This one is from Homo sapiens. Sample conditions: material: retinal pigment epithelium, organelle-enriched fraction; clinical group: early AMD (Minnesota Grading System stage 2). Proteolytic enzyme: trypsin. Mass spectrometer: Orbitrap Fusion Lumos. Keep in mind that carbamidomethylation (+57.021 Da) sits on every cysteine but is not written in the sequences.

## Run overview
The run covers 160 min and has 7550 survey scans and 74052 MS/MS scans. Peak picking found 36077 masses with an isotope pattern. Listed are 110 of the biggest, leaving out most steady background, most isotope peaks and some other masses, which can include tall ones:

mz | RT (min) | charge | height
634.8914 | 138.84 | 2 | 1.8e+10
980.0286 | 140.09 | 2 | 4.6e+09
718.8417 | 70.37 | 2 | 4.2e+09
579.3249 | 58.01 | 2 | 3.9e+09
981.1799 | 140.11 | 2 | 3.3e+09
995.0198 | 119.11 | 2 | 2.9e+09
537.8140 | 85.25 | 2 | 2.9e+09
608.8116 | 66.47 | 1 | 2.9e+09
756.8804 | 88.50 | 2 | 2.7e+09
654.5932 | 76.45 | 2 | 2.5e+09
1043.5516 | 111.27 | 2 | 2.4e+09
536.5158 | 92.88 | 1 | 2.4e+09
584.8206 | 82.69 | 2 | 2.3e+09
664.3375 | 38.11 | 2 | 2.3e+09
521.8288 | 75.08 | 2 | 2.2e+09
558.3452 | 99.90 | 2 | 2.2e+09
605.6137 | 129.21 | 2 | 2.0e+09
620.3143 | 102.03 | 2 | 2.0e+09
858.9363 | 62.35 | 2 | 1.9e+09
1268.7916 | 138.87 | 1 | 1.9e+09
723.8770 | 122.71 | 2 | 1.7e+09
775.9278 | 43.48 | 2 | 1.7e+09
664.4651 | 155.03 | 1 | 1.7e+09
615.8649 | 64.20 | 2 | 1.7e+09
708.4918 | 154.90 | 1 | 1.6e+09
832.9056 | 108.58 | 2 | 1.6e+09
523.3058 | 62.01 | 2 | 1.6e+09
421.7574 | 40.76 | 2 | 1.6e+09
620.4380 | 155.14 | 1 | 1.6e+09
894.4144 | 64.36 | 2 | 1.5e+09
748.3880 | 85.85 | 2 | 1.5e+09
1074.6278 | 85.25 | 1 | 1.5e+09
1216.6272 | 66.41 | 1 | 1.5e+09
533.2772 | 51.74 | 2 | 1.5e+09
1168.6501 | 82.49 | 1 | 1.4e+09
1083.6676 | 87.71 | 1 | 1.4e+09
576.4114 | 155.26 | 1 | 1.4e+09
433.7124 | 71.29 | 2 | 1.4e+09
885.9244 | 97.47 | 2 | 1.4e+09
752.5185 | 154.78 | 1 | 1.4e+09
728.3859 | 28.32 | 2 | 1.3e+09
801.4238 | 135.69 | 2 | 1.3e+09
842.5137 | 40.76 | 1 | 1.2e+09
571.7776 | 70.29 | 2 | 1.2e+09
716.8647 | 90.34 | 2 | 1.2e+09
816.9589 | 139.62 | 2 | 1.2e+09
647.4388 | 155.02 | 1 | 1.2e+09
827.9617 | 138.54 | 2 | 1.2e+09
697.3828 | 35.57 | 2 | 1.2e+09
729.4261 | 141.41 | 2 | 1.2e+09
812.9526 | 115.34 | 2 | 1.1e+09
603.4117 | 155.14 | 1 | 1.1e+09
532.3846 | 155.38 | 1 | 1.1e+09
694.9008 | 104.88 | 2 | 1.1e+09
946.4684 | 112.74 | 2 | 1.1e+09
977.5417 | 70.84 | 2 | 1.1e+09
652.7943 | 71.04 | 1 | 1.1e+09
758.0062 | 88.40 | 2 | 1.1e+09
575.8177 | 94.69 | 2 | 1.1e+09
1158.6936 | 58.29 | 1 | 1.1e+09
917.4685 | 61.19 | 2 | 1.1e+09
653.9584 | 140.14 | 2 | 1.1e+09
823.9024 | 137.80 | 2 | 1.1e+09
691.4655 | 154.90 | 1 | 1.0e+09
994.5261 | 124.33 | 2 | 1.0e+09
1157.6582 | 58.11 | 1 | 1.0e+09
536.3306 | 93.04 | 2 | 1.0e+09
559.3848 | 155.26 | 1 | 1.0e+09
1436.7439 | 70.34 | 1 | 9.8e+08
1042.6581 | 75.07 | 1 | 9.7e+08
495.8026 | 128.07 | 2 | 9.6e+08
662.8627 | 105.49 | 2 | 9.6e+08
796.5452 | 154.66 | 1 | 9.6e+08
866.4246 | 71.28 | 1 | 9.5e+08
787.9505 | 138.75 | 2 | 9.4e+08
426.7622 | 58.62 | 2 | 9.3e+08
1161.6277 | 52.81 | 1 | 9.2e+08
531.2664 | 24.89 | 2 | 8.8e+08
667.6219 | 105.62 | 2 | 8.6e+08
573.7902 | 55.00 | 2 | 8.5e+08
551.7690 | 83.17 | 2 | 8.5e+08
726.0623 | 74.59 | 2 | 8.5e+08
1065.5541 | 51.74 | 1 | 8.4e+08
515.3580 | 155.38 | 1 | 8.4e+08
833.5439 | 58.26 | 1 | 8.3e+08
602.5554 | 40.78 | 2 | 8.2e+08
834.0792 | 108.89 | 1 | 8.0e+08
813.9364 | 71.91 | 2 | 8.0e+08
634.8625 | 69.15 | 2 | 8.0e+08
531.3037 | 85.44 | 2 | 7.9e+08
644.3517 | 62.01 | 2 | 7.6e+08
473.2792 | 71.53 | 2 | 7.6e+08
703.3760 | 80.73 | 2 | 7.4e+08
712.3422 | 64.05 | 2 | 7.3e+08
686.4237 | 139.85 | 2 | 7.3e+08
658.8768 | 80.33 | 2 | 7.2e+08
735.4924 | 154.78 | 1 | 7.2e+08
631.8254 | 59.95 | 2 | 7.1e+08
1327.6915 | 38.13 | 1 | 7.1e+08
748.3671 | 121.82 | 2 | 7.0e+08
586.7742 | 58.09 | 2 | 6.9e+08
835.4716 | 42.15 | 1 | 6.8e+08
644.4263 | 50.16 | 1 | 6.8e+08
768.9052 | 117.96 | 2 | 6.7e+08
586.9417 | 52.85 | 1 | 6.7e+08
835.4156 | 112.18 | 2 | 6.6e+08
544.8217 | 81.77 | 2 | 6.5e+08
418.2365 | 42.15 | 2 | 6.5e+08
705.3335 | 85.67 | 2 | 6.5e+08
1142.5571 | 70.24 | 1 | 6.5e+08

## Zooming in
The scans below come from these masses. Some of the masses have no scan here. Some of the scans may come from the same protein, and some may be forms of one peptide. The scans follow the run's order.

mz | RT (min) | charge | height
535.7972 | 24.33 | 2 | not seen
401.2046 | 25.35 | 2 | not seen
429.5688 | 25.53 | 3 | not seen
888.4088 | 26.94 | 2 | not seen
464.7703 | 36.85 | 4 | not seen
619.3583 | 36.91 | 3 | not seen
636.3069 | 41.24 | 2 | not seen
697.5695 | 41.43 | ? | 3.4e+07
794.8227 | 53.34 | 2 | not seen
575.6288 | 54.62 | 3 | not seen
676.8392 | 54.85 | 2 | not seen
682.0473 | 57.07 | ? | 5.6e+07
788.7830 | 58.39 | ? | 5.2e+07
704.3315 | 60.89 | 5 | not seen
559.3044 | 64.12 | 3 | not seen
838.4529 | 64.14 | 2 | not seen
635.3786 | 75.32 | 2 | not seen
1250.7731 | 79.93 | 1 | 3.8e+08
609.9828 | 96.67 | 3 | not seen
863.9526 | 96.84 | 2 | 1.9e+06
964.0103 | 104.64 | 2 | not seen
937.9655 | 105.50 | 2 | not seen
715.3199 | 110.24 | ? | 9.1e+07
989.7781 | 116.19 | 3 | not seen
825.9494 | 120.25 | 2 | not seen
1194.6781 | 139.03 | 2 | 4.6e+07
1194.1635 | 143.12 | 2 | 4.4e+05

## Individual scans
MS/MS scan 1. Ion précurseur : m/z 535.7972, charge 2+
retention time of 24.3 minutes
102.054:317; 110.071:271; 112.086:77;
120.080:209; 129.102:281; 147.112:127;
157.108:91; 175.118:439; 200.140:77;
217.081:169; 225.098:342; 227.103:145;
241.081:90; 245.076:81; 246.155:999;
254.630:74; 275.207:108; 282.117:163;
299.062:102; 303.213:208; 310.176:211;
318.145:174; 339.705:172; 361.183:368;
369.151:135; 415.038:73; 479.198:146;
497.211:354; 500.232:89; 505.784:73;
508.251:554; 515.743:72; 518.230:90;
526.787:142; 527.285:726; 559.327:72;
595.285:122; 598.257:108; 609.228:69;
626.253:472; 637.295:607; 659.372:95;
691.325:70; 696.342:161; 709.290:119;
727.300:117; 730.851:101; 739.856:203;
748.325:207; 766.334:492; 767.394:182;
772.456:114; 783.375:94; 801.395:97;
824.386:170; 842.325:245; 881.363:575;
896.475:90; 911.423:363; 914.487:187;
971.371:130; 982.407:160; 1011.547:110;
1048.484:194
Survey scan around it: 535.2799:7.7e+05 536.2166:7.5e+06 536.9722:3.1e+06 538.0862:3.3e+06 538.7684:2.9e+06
Candidates, best first:
#1 RLATVHMSR - 95%
Annotated peaks:
ion	m/z
immonium H	110.071
immonium R-NH3	112.086
y1-H2O	157.108
y1	175.118
b6++	339.705
prec-H2O++	526.787
prec-NH3++	527.285
y7	801.395
b8	896.475
y8	914.487
Looks chimeric with: KPGYIHSGATTSTMR (3+), giving y5 595.285, y8 824.386, y9 911.423, y10 1048.484

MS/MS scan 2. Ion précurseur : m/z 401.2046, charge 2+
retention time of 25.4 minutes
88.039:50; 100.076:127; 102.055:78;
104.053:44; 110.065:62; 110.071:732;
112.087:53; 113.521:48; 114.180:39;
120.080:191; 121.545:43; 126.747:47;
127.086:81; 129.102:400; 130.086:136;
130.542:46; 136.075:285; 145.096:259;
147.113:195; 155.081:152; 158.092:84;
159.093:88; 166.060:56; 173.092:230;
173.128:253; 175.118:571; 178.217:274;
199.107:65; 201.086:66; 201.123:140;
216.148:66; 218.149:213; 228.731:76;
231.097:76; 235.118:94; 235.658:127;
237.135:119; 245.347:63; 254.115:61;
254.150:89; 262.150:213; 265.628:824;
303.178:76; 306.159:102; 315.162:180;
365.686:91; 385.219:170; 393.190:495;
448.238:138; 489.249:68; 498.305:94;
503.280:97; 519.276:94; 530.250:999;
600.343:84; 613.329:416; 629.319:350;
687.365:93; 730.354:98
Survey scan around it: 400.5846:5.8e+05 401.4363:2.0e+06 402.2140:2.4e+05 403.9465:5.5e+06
Candidates, best first:
#1 ATVHMSR - 99%
Annotated peaks:
ion	m/z
immonium M	104.053
immonium H	110.071
immonium R-NH3	112.087
a2	145.096
b2-H2O	155.081
y1-NH3	158.092
b2	173.092
internal TV-CO	173.128
y1	175.118
internal TV	201.123
internal VH	237.135
b3-H2O	254.150
y2	262.150
y4++	265.628
y5-H2O++	306.159
y5++	315.162
y6++	365.686
y3	393.190
y4	530.250
y5	629.319

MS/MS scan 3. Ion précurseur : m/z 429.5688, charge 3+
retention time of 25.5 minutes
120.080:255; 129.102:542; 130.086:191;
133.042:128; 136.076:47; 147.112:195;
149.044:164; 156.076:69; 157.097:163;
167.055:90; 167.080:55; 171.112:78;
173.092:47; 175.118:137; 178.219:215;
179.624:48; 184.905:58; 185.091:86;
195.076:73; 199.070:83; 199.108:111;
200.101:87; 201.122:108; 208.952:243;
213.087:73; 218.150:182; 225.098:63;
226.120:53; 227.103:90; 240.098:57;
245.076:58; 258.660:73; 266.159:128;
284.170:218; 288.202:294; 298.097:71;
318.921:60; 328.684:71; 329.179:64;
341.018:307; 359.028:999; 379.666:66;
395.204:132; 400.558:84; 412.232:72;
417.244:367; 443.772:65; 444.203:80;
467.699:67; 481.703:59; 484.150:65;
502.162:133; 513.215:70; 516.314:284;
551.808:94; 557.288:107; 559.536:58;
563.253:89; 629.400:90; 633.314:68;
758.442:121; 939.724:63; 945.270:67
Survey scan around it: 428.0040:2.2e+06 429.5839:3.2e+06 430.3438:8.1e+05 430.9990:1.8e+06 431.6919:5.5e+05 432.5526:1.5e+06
Candidates, best first:
#1 SPTDKELVAQAK - 99%
Annotated peaks:
ion	m/z
y1-H2O	129.102
y1-NH3	130.086
y1	147.112
a2	157.097
b2-H2O	167.080
b2	185.091
y2-NH3	201.122
y2	218.150
y5++	258.660
y3-NH3	329.179
y11+++	400.558
y4	417.244
y8++	443.772
y5	516.314
y10++	551.808
y6	629.400
y7	758.442

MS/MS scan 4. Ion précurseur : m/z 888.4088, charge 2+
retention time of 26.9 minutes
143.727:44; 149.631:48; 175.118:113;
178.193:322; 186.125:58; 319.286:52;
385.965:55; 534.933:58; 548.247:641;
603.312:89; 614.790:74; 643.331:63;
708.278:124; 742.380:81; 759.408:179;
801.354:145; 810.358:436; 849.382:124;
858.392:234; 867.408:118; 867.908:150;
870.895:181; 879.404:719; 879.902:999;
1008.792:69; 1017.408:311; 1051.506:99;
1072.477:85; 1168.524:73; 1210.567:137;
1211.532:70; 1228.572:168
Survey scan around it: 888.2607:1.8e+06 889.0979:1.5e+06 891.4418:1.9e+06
Candidates, best first:
#1 FREDCPPDREELGR - 90%
Annotated peaks:
ion	m/z
y1	175.118
b4	548.247
y5	603.312
y10++	614.790
b5	708.278
y6-NH3	742.380
y6	759.408
b13++	801.354
prec-H2O++	879.404
prec-NH3++	879.902
b8	1017.408
y10-H2O	1210.567
y10	1228.572

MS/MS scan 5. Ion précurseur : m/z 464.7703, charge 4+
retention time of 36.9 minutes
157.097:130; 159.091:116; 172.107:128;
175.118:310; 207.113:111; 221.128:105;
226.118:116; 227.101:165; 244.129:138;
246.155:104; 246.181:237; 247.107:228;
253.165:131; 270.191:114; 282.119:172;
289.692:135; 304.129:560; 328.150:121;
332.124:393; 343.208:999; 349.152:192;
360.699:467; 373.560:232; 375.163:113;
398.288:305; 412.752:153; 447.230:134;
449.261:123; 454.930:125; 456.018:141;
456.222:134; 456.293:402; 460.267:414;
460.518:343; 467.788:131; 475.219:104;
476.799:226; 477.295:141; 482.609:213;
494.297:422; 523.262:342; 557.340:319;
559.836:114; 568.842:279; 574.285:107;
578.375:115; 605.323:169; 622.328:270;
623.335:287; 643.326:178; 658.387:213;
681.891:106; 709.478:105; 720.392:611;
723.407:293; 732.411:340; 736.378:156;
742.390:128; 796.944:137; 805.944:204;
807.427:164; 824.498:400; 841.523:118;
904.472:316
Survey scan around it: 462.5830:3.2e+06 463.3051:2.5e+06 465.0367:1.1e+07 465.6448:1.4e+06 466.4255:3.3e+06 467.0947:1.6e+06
Candidates, best first:
#1 IRKPTLDKPSPETFVK - 99%
Annotated peaks:
ion	m/z
internal PE	227.101
internal DK	244.129
y2	246.181
b2-NH3	253.165
b2	270.191
b5-H2O++	289.692
internal PET	328.150
y6++	360.699
b3	398.288
b7++	412.752
b12+++	454.930
prec-H2O++++	460.267
prec-NH3++++	460.518
internal PETF	475.219
b8++	476.799
y4	494.297
b10-H2O++	559.836
b10++	568.842
internal PETFV	574.285
b5-H2O	578.375
y5-H2O	605.323
y11-NH3++	622.328
y5	623.335
b12++	681.891
b6	709.478
y6	720.392
b13-H2O++	723.407
b13++	732.411
b14-H2O++	796.944
b14++	805.944
y7	807.427
b7	824.498
y8	904.472

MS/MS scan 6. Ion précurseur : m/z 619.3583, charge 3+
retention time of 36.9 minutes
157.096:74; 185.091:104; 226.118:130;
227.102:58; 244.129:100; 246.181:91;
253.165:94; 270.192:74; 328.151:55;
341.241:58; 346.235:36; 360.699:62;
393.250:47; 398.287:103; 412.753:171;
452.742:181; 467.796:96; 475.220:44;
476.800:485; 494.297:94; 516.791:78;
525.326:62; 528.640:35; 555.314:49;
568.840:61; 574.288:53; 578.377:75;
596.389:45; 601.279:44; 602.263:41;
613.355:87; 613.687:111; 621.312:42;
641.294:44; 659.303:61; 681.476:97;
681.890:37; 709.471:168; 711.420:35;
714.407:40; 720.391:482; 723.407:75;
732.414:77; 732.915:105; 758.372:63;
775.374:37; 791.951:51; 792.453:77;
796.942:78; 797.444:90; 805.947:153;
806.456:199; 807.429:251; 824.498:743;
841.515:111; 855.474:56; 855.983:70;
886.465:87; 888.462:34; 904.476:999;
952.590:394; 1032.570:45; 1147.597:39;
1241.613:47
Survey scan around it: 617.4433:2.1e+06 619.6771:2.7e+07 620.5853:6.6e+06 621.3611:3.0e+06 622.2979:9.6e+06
Same neutral mass as scan 5, at another charge and at about the same time. Shared peaks include scan 5's b13++, b14++, y2, y4, y6, y6++, y7 and y8.
Candidates, best first:
#1 IRKPTLDKPSPETFVK - 99%
Annotated peaks:
ion	m/z
internal PS-CO	157.096
internal PS	185.091
internal PE	227.102
internal DK	244.129
y2	246.181
b2-NH3	253.165
b2	270.192
internal PET	328.151
b6-H2O++	346.235
y6++	360.699
y3	393.250
b3	398.287
b7++	412.753
y8++	452.742
b8-H2O++	467.796
internal PETF	475.220
b8++	476.800
y4	494.297
y9++	516.791
b9++	525.326
internal PTLDK	555.314
b10++	568.840
internal PETFV	574.288
b5-H2O	578.377
b5	596.389
prec-H2O+++	613.355
prec-NH3+++	613.687
internal PSPETF	659.303
a6	681.476
b12++	681.890
b6	709.471
y6	720.391
b13-H2O++	723.407
b13++	732.414
b13++ M+1	732.915
b14-H2O++	796.942
b14-H2O++ M+1	797.444
b14++	805.947
b14++ M+1	806.456
y7	807.429
b7	824.498
b15++	855.474
b15++ M+1	855.983
y8-H2O	886.465
y8	904.476
b8	952.590
y9	1032.570
y10	1147.597

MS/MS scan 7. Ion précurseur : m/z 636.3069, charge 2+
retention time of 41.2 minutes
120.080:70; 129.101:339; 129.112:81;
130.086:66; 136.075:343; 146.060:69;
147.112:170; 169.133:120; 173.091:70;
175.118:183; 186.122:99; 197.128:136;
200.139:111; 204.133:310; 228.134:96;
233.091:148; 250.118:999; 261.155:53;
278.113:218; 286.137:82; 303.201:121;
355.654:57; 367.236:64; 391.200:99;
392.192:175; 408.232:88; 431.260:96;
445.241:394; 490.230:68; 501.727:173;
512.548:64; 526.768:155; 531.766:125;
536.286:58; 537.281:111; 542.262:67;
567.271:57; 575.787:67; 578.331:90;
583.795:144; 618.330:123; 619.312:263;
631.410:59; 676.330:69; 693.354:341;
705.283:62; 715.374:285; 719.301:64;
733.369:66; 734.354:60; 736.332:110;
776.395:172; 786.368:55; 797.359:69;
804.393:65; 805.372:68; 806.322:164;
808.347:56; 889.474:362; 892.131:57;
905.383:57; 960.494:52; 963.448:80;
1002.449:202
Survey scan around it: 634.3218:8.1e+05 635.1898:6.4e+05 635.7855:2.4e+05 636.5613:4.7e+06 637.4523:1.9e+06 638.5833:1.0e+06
Candidates, best first: no confident match

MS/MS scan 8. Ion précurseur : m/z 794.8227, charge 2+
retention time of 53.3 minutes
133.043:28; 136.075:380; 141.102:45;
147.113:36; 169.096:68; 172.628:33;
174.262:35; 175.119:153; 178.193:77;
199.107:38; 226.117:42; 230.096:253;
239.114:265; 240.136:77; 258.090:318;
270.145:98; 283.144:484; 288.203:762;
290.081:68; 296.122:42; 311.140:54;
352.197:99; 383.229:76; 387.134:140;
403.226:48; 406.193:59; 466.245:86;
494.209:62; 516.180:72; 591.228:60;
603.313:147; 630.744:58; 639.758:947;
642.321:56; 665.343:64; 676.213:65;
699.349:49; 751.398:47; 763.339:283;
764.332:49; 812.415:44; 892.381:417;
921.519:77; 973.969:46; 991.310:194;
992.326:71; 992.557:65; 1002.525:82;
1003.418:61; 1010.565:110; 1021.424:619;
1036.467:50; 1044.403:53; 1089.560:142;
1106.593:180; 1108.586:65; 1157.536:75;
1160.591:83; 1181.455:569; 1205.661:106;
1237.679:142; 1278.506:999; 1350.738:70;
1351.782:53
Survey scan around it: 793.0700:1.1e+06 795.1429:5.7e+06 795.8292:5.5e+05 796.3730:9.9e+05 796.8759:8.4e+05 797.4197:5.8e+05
Candidates, best first:
#1 FYPCEECAEDLR - 99%
Annotated peaks:
ion	m/z
immonium C(cam)	133.043
immonium Y	136.075
y1	175.119
internal PC-CO	230.096
internal PC	258.090
a2	283.144
y2	288.203
internal CE	290.081
b2	311.140
internal PCE	387.134
y3	403.226
y9++	591.228
y5	603.313
y10++	639.758
y6	763.339
y7	892.381
y8-H2O	1003.418
y8	1021.424
y9	1181.455
y10	1278.506
Looks chimeric with: TPALVNAAVTYSKPR (2+), giving b2 199.107, b3 270.145, b4 383.229, y8 921.519, y9 992.557, y10 1106.593, y11 1205.661

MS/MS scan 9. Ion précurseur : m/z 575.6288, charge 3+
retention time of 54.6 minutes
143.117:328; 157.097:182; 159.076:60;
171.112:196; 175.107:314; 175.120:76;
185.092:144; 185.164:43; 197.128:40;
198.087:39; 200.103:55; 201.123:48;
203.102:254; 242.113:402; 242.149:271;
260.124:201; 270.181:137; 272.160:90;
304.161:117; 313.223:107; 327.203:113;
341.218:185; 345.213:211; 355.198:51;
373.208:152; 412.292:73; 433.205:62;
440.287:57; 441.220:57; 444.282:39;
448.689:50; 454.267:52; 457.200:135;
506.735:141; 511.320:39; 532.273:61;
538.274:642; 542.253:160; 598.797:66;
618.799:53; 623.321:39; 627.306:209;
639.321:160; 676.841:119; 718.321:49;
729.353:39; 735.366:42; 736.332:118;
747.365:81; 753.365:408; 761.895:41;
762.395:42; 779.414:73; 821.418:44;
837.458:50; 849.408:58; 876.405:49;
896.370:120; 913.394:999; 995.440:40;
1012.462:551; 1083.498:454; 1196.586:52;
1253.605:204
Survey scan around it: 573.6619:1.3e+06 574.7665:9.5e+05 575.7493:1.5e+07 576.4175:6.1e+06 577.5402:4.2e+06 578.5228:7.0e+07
Candidates, best first:
#1 TTGLVGLAVCNTPHER - 99%
Annotated peaks:
ion	m/z
internal GL-CO	143.117
internal VG	157.097
internal TG	159.076
internal GL	171.112
a2	175.107
y1	175.120
b2-H2O	185.092
b2	203.102
b3-H2O	242.113
internal GLA	242.149
b3	260.124
internal GLV	270.181
internal TGL	272.160
y2	304.161
internal GLVG	327.203
internal VGLA	341.218
a4	345.213
b4-H2O	355.198
b4	373.208
y3	441.220
y7-NH3++	448.689
b5-H2O	454.267
y7++	457.200
y8++	506.735
y4	538.274
y9++	542.253
y10++	598.797
y11-NH3++	618.799
y11++	627.306
y5	639.321
y12++	676.841
y6-NH3	736.332
y6	753.365
y14++	761.895
y14++ M+1	762.395
y7-NH3	896.370
y7	913.394
y8-NH3	995.440
y8	1012.462
y9	1083.498
y10	1196.586
y11	1253.605
Looks chimeric with: ERDFTSLENTVEER (3+), giving y3 433.205, y4 532.273, y6 747.365, b7 849.408, y7 876.405

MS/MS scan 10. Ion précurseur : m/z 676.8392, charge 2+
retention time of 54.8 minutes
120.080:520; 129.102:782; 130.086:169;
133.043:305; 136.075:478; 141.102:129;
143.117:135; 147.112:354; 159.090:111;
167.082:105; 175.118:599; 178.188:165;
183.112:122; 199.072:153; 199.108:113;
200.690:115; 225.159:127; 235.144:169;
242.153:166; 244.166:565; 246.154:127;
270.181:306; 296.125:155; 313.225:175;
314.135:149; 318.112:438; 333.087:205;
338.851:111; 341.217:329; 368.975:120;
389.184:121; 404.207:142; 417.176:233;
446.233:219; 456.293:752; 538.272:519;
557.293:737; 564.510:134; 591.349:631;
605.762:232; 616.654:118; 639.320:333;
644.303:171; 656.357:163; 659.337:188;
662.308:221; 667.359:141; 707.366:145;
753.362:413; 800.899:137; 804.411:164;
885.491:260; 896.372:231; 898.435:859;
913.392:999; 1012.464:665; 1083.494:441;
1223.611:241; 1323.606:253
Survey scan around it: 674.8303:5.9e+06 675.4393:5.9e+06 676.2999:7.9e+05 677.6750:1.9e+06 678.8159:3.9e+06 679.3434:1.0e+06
Compared with scan 9, the neutral mass is about 372.20 Da lighter. Shared peaks include scan 9's y1, y4, y5, y6, y7, y8 and y9.
Candidates, best first:
#1 VGLAVCNTPHER - 99%
Annotated peaks:
ion	m/z
a2	129.102
immonium C(cam)	133.043
y1	175.118
b3	270.181
a4	313.225
b4	341.217
y4	538.272
y5	639.320
y6	753.362
y7-NH3	896.372
y7	913.392
y8	1012.464
y9	1083.494

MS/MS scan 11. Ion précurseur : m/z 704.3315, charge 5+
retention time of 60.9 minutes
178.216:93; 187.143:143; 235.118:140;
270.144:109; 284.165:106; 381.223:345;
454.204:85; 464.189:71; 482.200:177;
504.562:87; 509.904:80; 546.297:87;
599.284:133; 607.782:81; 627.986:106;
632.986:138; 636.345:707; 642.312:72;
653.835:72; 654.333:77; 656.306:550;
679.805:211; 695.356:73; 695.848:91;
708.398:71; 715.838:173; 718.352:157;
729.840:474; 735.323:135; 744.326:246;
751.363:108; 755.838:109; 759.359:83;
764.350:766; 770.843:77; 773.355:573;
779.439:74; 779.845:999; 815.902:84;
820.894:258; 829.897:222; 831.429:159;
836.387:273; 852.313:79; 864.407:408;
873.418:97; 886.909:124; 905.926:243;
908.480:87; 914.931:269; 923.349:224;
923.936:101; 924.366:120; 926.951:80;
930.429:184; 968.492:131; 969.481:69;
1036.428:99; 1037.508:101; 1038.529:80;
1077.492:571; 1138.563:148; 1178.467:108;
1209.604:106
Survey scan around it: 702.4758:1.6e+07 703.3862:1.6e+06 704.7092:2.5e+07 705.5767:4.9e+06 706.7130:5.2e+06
Candidates, best first:
#1 FRTPSELHNDNFSLSTIAEGSHPNDDPSAPHK - 99%
Annotated peaks:
ion	m/z
internal HP	235.118
y3	381.223
internal HPND	464.189
b10++	599.284
y11++	607.782
y6	636.345
b11++	656.306
y13++	679.805
b6	718.352
b12++	729.840
y14-H2O++	735.323
y14++	744.326
b13-H2O++	764.350
y15-H2O++	770.843
b13++	773.355
y15++	779.845
b14-H2O++	820.894
b14++	829.897
b7	831.429
y16++	836.387
b15-H2O++	864.407
b15++	873.418
y17++	886.909
b16-H2O++	914.931
b16++	923.936
y18++	930.429
b8	968.492
y10	1077.492

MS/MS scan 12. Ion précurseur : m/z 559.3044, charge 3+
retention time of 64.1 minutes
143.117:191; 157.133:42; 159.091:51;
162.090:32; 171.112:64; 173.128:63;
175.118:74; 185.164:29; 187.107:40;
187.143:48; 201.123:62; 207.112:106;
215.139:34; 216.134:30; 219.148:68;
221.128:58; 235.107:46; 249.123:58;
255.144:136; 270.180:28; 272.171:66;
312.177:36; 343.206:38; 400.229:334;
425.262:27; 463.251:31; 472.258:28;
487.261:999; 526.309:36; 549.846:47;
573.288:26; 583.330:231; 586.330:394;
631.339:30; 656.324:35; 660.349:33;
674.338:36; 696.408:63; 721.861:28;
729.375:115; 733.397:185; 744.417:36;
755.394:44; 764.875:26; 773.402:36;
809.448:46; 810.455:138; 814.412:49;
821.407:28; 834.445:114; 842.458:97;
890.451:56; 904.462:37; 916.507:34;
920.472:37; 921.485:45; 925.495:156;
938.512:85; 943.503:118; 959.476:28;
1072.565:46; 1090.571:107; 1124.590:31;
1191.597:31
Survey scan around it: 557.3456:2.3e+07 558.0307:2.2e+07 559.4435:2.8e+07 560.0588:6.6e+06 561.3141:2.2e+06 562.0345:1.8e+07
Candidates, best first:
#1 GIVSKDEITFVSGAPR - 99%
Annotated peaks:
ion	m/z
a2	143.117
b2	171.112
y1	175.118
internal VS	187.107
internal IT-CO	187.143
internal IT	215.139
internal SK	216.134
internal TF-CO	221.128
internal TF	249.123
y2-NH3	255.144
b3	270.180
y2	272.171
y3	343.206
y4	400.229
b9-H2O++	463.251
b9++	472.258
y5	487.261
y6	586.330
y12++	660.349
b7	729.375
y7	733.397
y8	834.445
b8	842.458
b9-H2O	925.495
b9	943.503
b10-H2O	1072.565
b10	1090.571
y11	1191.597

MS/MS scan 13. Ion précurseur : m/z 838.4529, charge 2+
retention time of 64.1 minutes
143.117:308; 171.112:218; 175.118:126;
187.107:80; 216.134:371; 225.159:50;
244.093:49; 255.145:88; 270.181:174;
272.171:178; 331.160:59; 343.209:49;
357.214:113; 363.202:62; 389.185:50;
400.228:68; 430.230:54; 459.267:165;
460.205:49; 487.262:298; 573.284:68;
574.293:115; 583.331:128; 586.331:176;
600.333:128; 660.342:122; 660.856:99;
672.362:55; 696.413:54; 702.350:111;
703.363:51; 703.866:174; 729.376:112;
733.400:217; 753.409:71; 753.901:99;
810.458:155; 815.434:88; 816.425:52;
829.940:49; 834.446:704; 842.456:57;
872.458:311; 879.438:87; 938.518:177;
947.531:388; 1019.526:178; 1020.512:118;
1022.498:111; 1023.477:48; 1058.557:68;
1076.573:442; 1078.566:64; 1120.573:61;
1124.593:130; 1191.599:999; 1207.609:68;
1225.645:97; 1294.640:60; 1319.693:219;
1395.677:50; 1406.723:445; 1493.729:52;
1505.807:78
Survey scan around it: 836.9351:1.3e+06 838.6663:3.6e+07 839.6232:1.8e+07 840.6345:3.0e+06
Same neutral mass as scan 12, at another charge and at about the same time. Recurring here: scan 12's y2, y3, y4, y5, y6, y7, y8 and y11.
Candidates, best first:
#1 GIVSKDEITFVSGAPR - 99%
Annotated peaks:
ion	m/z
a2	143.117
b2	171.112
y1	175.118
internal VS	187.107
internal SK	216.134
y2-NH3	255.145
b3	270.181
y2	272.171
internal SKD	331.160
y3	343.209
b4	357.214
y4	400.228
internal VSKD	430.230
internal SKDE	460.205
y5	487.262
y6	586.331
b6	600.333
y13++	703.866
b7	729.376
y7	733.400
y14++	753.409
prec-NH3++	829.940
y8	834.446
b8	842.456
y9	947.531
y10-H2O	1058.557
y10	1076.573
y11	1191.599
y12	1319.693
y13	1406.723
y14	1505.807
Looks chimeric with: MKEPSSPPPAPTSSTFGLQDGNLR (3+), giving b3 389.185, y4 459.267, y5 574.293, y6 702.350, y7 815.434, y8 872.458, y9 1019.526, b10 1022.498, y10 1120.573, y11 1207.609, y12 1294.640, y13 1395.677

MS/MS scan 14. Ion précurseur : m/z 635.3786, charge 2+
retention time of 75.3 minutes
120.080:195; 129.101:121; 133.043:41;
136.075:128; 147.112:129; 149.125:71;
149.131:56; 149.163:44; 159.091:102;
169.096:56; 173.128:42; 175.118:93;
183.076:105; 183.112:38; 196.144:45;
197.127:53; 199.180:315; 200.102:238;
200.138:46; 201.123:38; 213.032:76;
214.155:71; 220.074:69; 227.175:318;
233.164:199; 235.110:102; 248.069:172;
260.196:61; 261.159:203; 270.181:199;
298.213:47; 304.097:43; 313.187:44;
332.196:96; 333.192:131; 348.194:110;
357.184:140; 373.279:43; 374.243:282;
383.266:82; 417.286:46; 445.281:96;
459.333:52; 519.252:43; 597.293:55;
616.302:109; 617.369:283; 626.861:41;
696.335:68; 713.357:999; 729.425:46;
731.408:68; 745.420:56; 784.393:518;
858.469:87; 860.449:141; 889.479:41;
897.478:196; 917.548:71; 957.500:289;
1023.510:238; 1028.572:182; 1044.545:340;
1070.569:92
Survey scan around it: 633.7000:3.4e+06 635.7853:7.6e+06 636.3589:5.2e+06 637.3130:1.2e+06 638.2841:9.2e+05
Candidates, best first:
#1 LQAERDALILK - 98%
Annotated peaks:
ion	m/z
y1-H2O	129.101
y1	147.112
a2	214.155
y2	260.196
internal ALI	298.213
b3	313.187
b6++	357.184
y3	373.279
prec-NH3++	626.861
b6-NH3	696.335
b6	713.357
b7	784.393
b8	897.478

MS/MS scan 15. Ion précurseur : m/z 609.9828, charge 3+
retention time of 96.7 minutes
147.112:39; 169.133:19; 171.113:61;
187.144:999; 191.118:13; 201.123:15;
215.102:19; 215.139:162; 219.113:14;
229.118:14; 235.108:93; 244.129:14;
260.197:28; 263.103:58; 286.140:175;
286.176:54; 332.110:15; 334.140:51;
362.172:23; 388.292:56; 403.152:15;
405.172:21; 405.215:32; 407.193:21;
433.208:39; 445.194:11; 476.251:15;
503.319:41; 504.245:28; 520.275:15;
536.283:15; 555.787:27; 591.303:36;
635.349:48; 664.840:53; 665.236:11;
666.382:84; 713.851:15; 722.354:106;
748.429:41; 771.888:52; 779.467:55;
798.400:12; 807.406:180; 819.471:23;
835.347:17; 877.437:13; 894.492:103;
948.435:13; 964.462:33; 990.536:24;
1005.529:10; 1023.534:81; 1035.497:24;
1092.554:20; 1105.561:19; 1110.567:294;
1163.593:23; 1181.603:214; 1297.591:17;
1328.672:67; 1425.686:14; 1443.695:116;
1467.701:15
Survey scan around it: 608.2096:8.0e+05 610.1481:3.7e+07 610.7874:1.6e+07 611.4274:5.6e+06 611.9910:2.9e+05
Candidates, best first:
#1 TIAVDFASEDIYDKIK - 99%
Annotated peaks:
ion	m/z
y1	147.112
internal AV	171.113
a2	187.144
internal FA-CO	191.118
internal DI-CO	201.123
internal VD	215.102
b2	215.139
internal FA	219.113
internal DI	229.118
internal DF-CO	235.108
internal DK	244.129
y2	260.197
internal DF	263.103
internal AVD	286.140
b3	286.176
internal SED	332.110
internal DFA	334.140
internal VDF	362.172
y3	388.292
internal YDK	407.193
internal AVDF	433.208
internal SEDI	445.194
y4	503.319
internal IYDK	520.275
y9++	555.787
y10++	591.303
y11++	664.840
y5	666.382
y12++	722.354
y13++	771.888
y6	779.467
y14-H2O++	798.400
y14++	807.406
y7	894.492
y8-H2O	1005.529
y8	1023.534
y9-H2O	1092.554
y9	1110.567
y10-H2O	1163.593
y10	1181.603
y11	1328.672
y12-H2O	1425.686
y12	1443.695

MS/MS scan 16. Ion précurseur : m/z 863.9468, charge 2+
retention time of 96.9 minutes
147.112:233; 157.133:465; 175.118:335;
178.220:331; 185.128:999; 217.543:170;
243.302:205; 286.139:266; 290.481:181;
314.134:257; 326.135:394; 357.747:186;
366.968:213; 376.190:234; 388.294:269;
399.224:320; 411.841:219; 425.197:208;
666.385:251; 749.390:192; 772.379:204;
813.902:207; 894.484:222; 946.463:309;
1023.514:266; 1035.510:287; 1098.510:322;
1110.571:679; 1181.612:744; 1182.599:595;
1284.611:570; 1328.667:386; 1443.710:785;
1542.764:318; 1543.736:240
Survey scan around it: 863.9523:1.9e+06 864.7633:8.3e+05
Relative to scan 15, the neutral mass is about 101.05 Da lighter. The peaks in common include scan 15's y1, y3, y5, y7, y9, y10, y11 and y12. Moved by the same mass: that scan's b3 to 185.128 (b2 here).
Candidates, best first:
#1 IAVDFASEDIYDKIK - 99%
Annotated peaks:
ion	m/z
y1	147.112
a2	157.133
b2	185.128
internal AVD	286.139
y3	388.294
b4	399.224
y5	666.385
y7	894.484
y9	1110.571
y10	1181.612
y11	1328.667
y12	1443.710
y13	1542.764

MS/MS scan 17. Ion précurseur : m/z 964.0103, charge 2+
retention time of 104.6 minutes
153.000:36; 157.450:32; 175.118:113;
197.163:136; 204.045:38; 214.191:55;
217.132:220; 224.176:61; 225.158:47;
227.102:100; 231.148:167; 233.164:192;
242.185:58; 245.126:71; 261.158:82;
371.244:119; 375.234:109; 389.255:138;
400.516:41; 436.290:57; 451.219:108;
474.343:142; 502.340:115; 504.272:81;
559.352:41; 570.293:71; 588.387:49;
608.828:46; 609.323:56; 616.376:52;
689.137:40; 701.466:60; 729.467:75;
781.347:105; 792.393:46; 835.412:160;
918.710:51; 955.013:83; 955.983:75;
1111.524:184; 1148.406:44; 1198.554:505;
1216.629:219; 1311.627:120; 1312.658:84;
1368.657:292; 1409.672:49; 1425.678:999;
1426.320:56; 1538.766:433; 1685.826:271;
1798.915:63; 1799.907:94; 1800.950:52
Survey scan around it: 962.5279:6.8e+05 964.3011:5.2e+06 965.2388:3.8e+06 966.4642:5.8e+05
Candidates, best first:
#1 KLFIGGLSFETTEESLR - 99%
Annotated peaks:
ion	m/z
y1	175.118
a2	214.191
b2-H2O	224.176
b2-NH3	225.158
internal LF-CO	233.164
b2	242.185
internal LF	261.158
b3-H2O	371.244
y3	375.234
b3	389.255
a4	474.343
b4	502.340
y4	504.272
b5	559.352
a6	588.387
b6	616.376
a7	701.466
b7	729.467
y7	835.412
prec-H2O++	955.013
y9	1111.524
y10	1198.554
y11	1311.627
y12	1368.657
y13	1425.678
y14	1538.766
y15	1685.826
y16	1798.915
y16 M+1	1799.907

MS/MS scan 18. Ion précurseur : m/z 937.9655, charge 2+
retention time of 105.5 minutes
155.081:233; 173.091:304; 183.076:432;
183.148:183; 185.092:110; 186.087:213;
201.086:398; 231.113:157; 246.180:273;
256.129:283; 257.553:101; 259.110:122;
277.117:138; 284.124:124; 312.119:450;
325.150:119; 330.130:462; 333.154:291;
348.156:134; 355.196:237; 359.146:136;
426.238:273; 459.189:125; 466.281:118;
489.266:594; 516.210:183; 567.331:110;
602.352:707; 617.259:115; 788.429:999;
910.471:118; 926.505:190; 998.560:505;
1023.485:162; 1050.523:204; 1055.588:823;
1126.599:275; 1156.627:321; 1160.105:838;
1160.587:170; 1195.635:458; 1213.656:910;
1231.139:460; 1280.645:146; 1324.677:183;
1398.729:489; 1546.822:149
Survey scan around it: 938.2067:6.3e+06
Candidates, best first:
#1 EAEFGQGTGPIWLNEVK - 99%
Annotated peaks:
ion	m/z
internal GP	155.081
a2	173.091
b2-H2O	183.076
internal GQ	186.087
b2	201.086
y2	246.180
internal TGP	256.129
internal EF	277.117
b3-H2O	312.119
b3	330.130
internal FGQ	333.154
internal AEF	348.156
b4-H2O	459.189
y4	489.266
b5-H2O	516.210
y5	602.352
y6	788.429
y8	998.560
y9	1055.588
y10	1156.627
y11-H2O	1195.635
y11	1213.656
y12-NH3	1324.677
y13	1398.729

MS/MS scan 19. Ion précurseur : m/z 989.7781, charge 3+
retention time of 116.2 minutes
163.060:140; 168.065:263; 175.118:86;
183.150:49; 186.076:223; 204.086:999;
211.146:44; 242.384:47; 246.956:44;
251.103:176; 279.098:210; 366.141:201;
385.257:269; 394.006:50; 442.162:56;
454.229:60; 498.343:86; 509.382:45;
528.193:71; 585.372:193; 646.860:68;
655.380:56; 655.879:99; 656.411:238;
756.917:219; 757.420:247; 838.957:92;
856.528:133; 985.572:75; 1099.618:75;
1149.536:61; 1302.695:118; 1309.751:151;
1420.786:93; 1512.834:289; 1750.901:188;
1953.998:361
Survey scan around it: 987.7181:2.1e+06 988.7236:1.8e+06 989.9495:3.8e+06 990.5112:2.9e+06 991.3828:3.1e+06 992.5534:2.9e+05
Candidates, best first:
#1 DYYPIN[Glycan:HexNAc2Hex5]ESLASLPLR - 90%
Annotated peaks:
ion	m/z
oxonium HexNAc-2H2O	168.065
y1	175.118
internal PI-CO	183.150
oxonium HexNAc-H2O	186.076
oxonium HexNAc	204.086
internal PI	211.146
a2	251.103
b2	279.098
oxonium HexHexNAc	366.141
y3	385.257
b3	442.162
internal PINE	454.229
y4	498.343
oxonium Hex2HexNAc	528.193
y5	585.372
y12-NH3++	646.860
y12++	655.380
y6	656.411
y8	856.528
y9	985.572
y10	1099.618
y12	1309.751
Y0	1750.901
Y1	1953.998

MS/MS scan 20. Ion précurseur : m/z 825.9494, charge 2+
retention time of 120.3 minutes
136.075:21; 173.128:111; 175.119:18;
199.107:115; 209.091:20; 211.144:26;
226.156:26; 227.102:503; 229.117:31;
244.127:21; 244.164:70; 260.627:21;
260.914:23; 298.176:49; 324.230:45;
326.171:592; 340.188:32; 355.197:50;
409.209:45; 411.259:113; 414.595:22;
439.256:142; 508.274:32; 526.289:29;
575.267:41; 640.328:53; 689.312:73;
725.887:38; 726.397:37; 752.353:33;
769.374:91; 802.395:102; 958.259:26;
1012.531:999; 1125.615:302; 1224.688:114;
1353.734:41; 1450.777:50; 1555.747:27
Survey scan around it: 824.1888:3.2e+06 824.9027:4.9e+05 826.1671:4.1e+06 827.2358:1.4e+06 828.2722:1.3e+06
Candidates, best first:
#1 SLPEVLPILNSDEPK - 99%
Annotated peaks:
ion	m/z
a2	173.128
internal PE-CO	199.107
internal PE-H2O	209.091
internal LP	211.144
y2-H2O	226.156
internal PE	227.102
internal EV	229.117
y2	244.164
b3	298.176
internal LPI	324.230
internal PEV	326.171
internal LPE	340.188
y3-H2O	355.197
b4-H2O	409.209
internal LPEV	439.256
b5-H2O	508.274
b5	526.289
y5	575.267
internal PILNSD	640.328
y6	689.312
y13++	725.887
y7	802.395
y9	1012.531
y10	1125.615
y11	1224.688
y12	1353.734
y13	1450.777

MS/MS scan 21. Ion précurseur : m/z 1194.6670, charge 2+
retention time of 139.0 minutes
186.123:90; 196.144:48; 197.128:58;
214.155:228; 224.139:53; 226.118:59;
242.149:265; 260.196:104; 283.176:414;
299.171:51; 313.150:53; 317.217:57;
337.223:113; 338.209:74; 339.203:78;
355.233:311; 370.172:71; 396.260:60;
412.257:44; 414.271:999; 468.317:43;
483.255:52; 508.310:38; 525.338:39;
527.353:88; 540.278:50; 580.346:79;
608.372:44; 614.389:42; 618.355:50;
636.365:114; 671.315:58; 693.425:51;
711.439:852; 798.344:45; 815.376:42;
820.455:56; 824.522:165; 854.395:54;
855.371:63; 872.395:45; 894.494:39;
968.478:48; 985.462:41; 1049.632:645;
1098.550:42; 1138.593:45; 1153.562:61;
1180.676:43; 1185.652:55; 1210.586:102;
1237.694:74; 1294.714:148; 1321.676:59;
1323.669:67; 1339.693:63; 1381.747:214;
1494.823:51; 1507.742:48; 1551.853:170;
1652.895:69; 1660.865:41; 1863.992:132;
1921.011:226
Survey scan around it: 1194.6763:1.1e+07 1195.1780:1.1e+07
Candidates, best first:
#1 QILLGPNTGLSGGMPGALPSLPGKI - 99%
Annotated peaks:
ion	m/z
internal GK	186.123
a2	214.155
b2-H2O	224.139
internal PGA	226.118
b2	242.149
y2	260.196
internal PGK	283.176
internal PNT	313.150
y3	317.217
b3-H2O	337.223
b3-NH3	338.209
internal PGAL	339.203
b3	355.233
internal GPNT	370.172
y4-H2O	396.260
y4	414.271
b4	468.317
internal PNTGL	483.255
b5-NH3	508.310
b5	525.338
y5	527.353
internal PSLPGK	580.346
y6	614.389
y7-H2O	693.425
y7	711.439
b8-NH3	820.455
y8	824.522
b9	894.494
y11	1049.632
y12	1180.676
prec-H2O++	1185.652
y13	1237.694
y14	1294.714
b14	1339.693
y15	1381.747
y16	1494.823
y17	1551.853
y18	1652.895
b18-NH3	1660.865
y20	1863.992
y21	1921.011

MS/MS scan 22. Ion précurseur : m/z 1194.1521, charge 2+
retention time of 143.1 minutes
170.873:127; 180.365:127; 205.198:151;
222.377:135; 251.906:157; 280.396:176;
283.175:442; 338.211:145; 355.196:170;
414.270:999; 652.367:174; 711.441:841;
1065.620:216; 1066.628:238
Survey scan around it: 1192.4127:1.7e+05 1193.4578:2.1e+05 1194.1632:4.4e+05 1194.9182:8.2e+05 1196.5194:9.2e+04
Candidates, best first:
#1 [Gln->pyro-Glu]-QILLGPNTGLSGGM[Oxidation]PGALPSLPGKI - 55%
#2 something else - 45%
Annotated peaks:
ion	m/z
internal PGK	283.175
b3	338.211
internal SLPG	355.196
y4	414.270
y7	711.441

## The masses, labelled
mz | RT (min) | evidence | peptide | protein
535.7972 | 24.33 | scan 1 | RLATVHMSR | CLPTM1
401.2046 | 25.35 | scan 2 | ATVHMSR | CLPTM1
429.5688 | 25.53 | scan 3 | SPTDKELVAQAK | BOK
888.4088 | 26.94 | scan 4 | FREDCPPDREELGR | GFER
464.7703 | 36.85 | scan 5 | IRKPTLDKPSPETFVK | HSD17B12
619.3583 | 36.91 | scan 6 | IRKPTLDKPSPETFVK | HSD17B12
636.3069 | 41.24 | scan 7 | unlabelled | -
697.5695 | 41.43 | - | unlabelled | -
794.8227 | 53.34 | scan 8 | FYPCEECAEDLR | GFER
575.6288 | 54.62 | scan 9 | TTGLVGLAVCNTPHER | NDUFA5
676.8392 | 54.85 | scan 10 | VGLAVCNTPHER | NDUFA5
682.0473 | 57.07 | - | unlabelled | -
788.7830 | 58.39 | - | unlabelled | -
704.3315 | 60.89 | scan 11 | FRTPSELHNDNFSLSTIAEGSHPNDDPSAPHK | a variant or close relative of CSPG5
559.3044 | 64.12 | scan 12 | GIVSKDEITFVSGAPR | ITGA6
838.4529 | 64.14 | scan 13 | GIVSKDEITFVSGAPR | ITGA6
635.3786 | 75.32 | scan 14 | LQAERDALILK | ARHGAP35
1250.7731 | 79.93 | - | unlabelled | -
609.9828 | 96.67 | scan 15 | TIAVDFASEDIYDKIK | HSD17B12
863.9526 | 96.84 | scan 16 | IAVDFASEDIYDKIK | HSD17B12
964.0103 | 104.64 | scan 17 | KLFIGGLSFETTEESLR | HNRNPA2B1
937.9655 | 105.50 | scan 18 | EAEFGQGTGPIWLNEVK | CD163
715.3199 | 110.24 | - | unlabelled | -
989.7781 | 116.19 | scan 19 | DYYPIN[Glycan:HexNAc2Hex5]ESLASLPLR | CLPTM1
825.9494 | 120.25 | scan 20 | SLPEVLPILNSDEPK | ITGA6
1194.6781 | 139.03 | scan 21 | QILLGPNTGLSGGMPGALPSLPGKI | TOMM22
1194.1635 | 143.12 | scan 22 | [Gln->pyro-Glu]-QILLGPNTGLSGGM[Oxidation]PGALPSLPGKI (uncertain) | TOMM22, if the peptide is right

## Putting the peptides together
- Scans 1, 2 and 19: 3 peptides of Putative lipid scramblase CLPTM1 (CLPTM1, O96005). These scans cover residues 187-195 and 290-304 of its 669 residues.
- Scans 4 and 8: 2 peptides of FAD-linked sulfhydryl oxidase ALR (GFER, P55789). These scans cover residues 91-104 and 139-150 of its 205 residues.
- Scans 5, 6, 15 and 16: 3 peptides of Very-long-chain 3-oxoacyl-CoA reductase (HSD17B12, Q53GQ0). These scans cover residues 104-119 and 242-257 of its 312 residues.
- Scans 9 and 10: 2 peptides of NADH dehydrogenase [ubiquinone] 1 alpha subcomplex subunit 5 (NDUFA5, Q16718). These scans cover residues 8-23 of its 116 residues.
- Scans 12, 13 and 20: 2 peptides of Integrin alpha-6 (ITGA6, P23229). These scans cover residues 306-321 and 638-652 of its 1130 residues.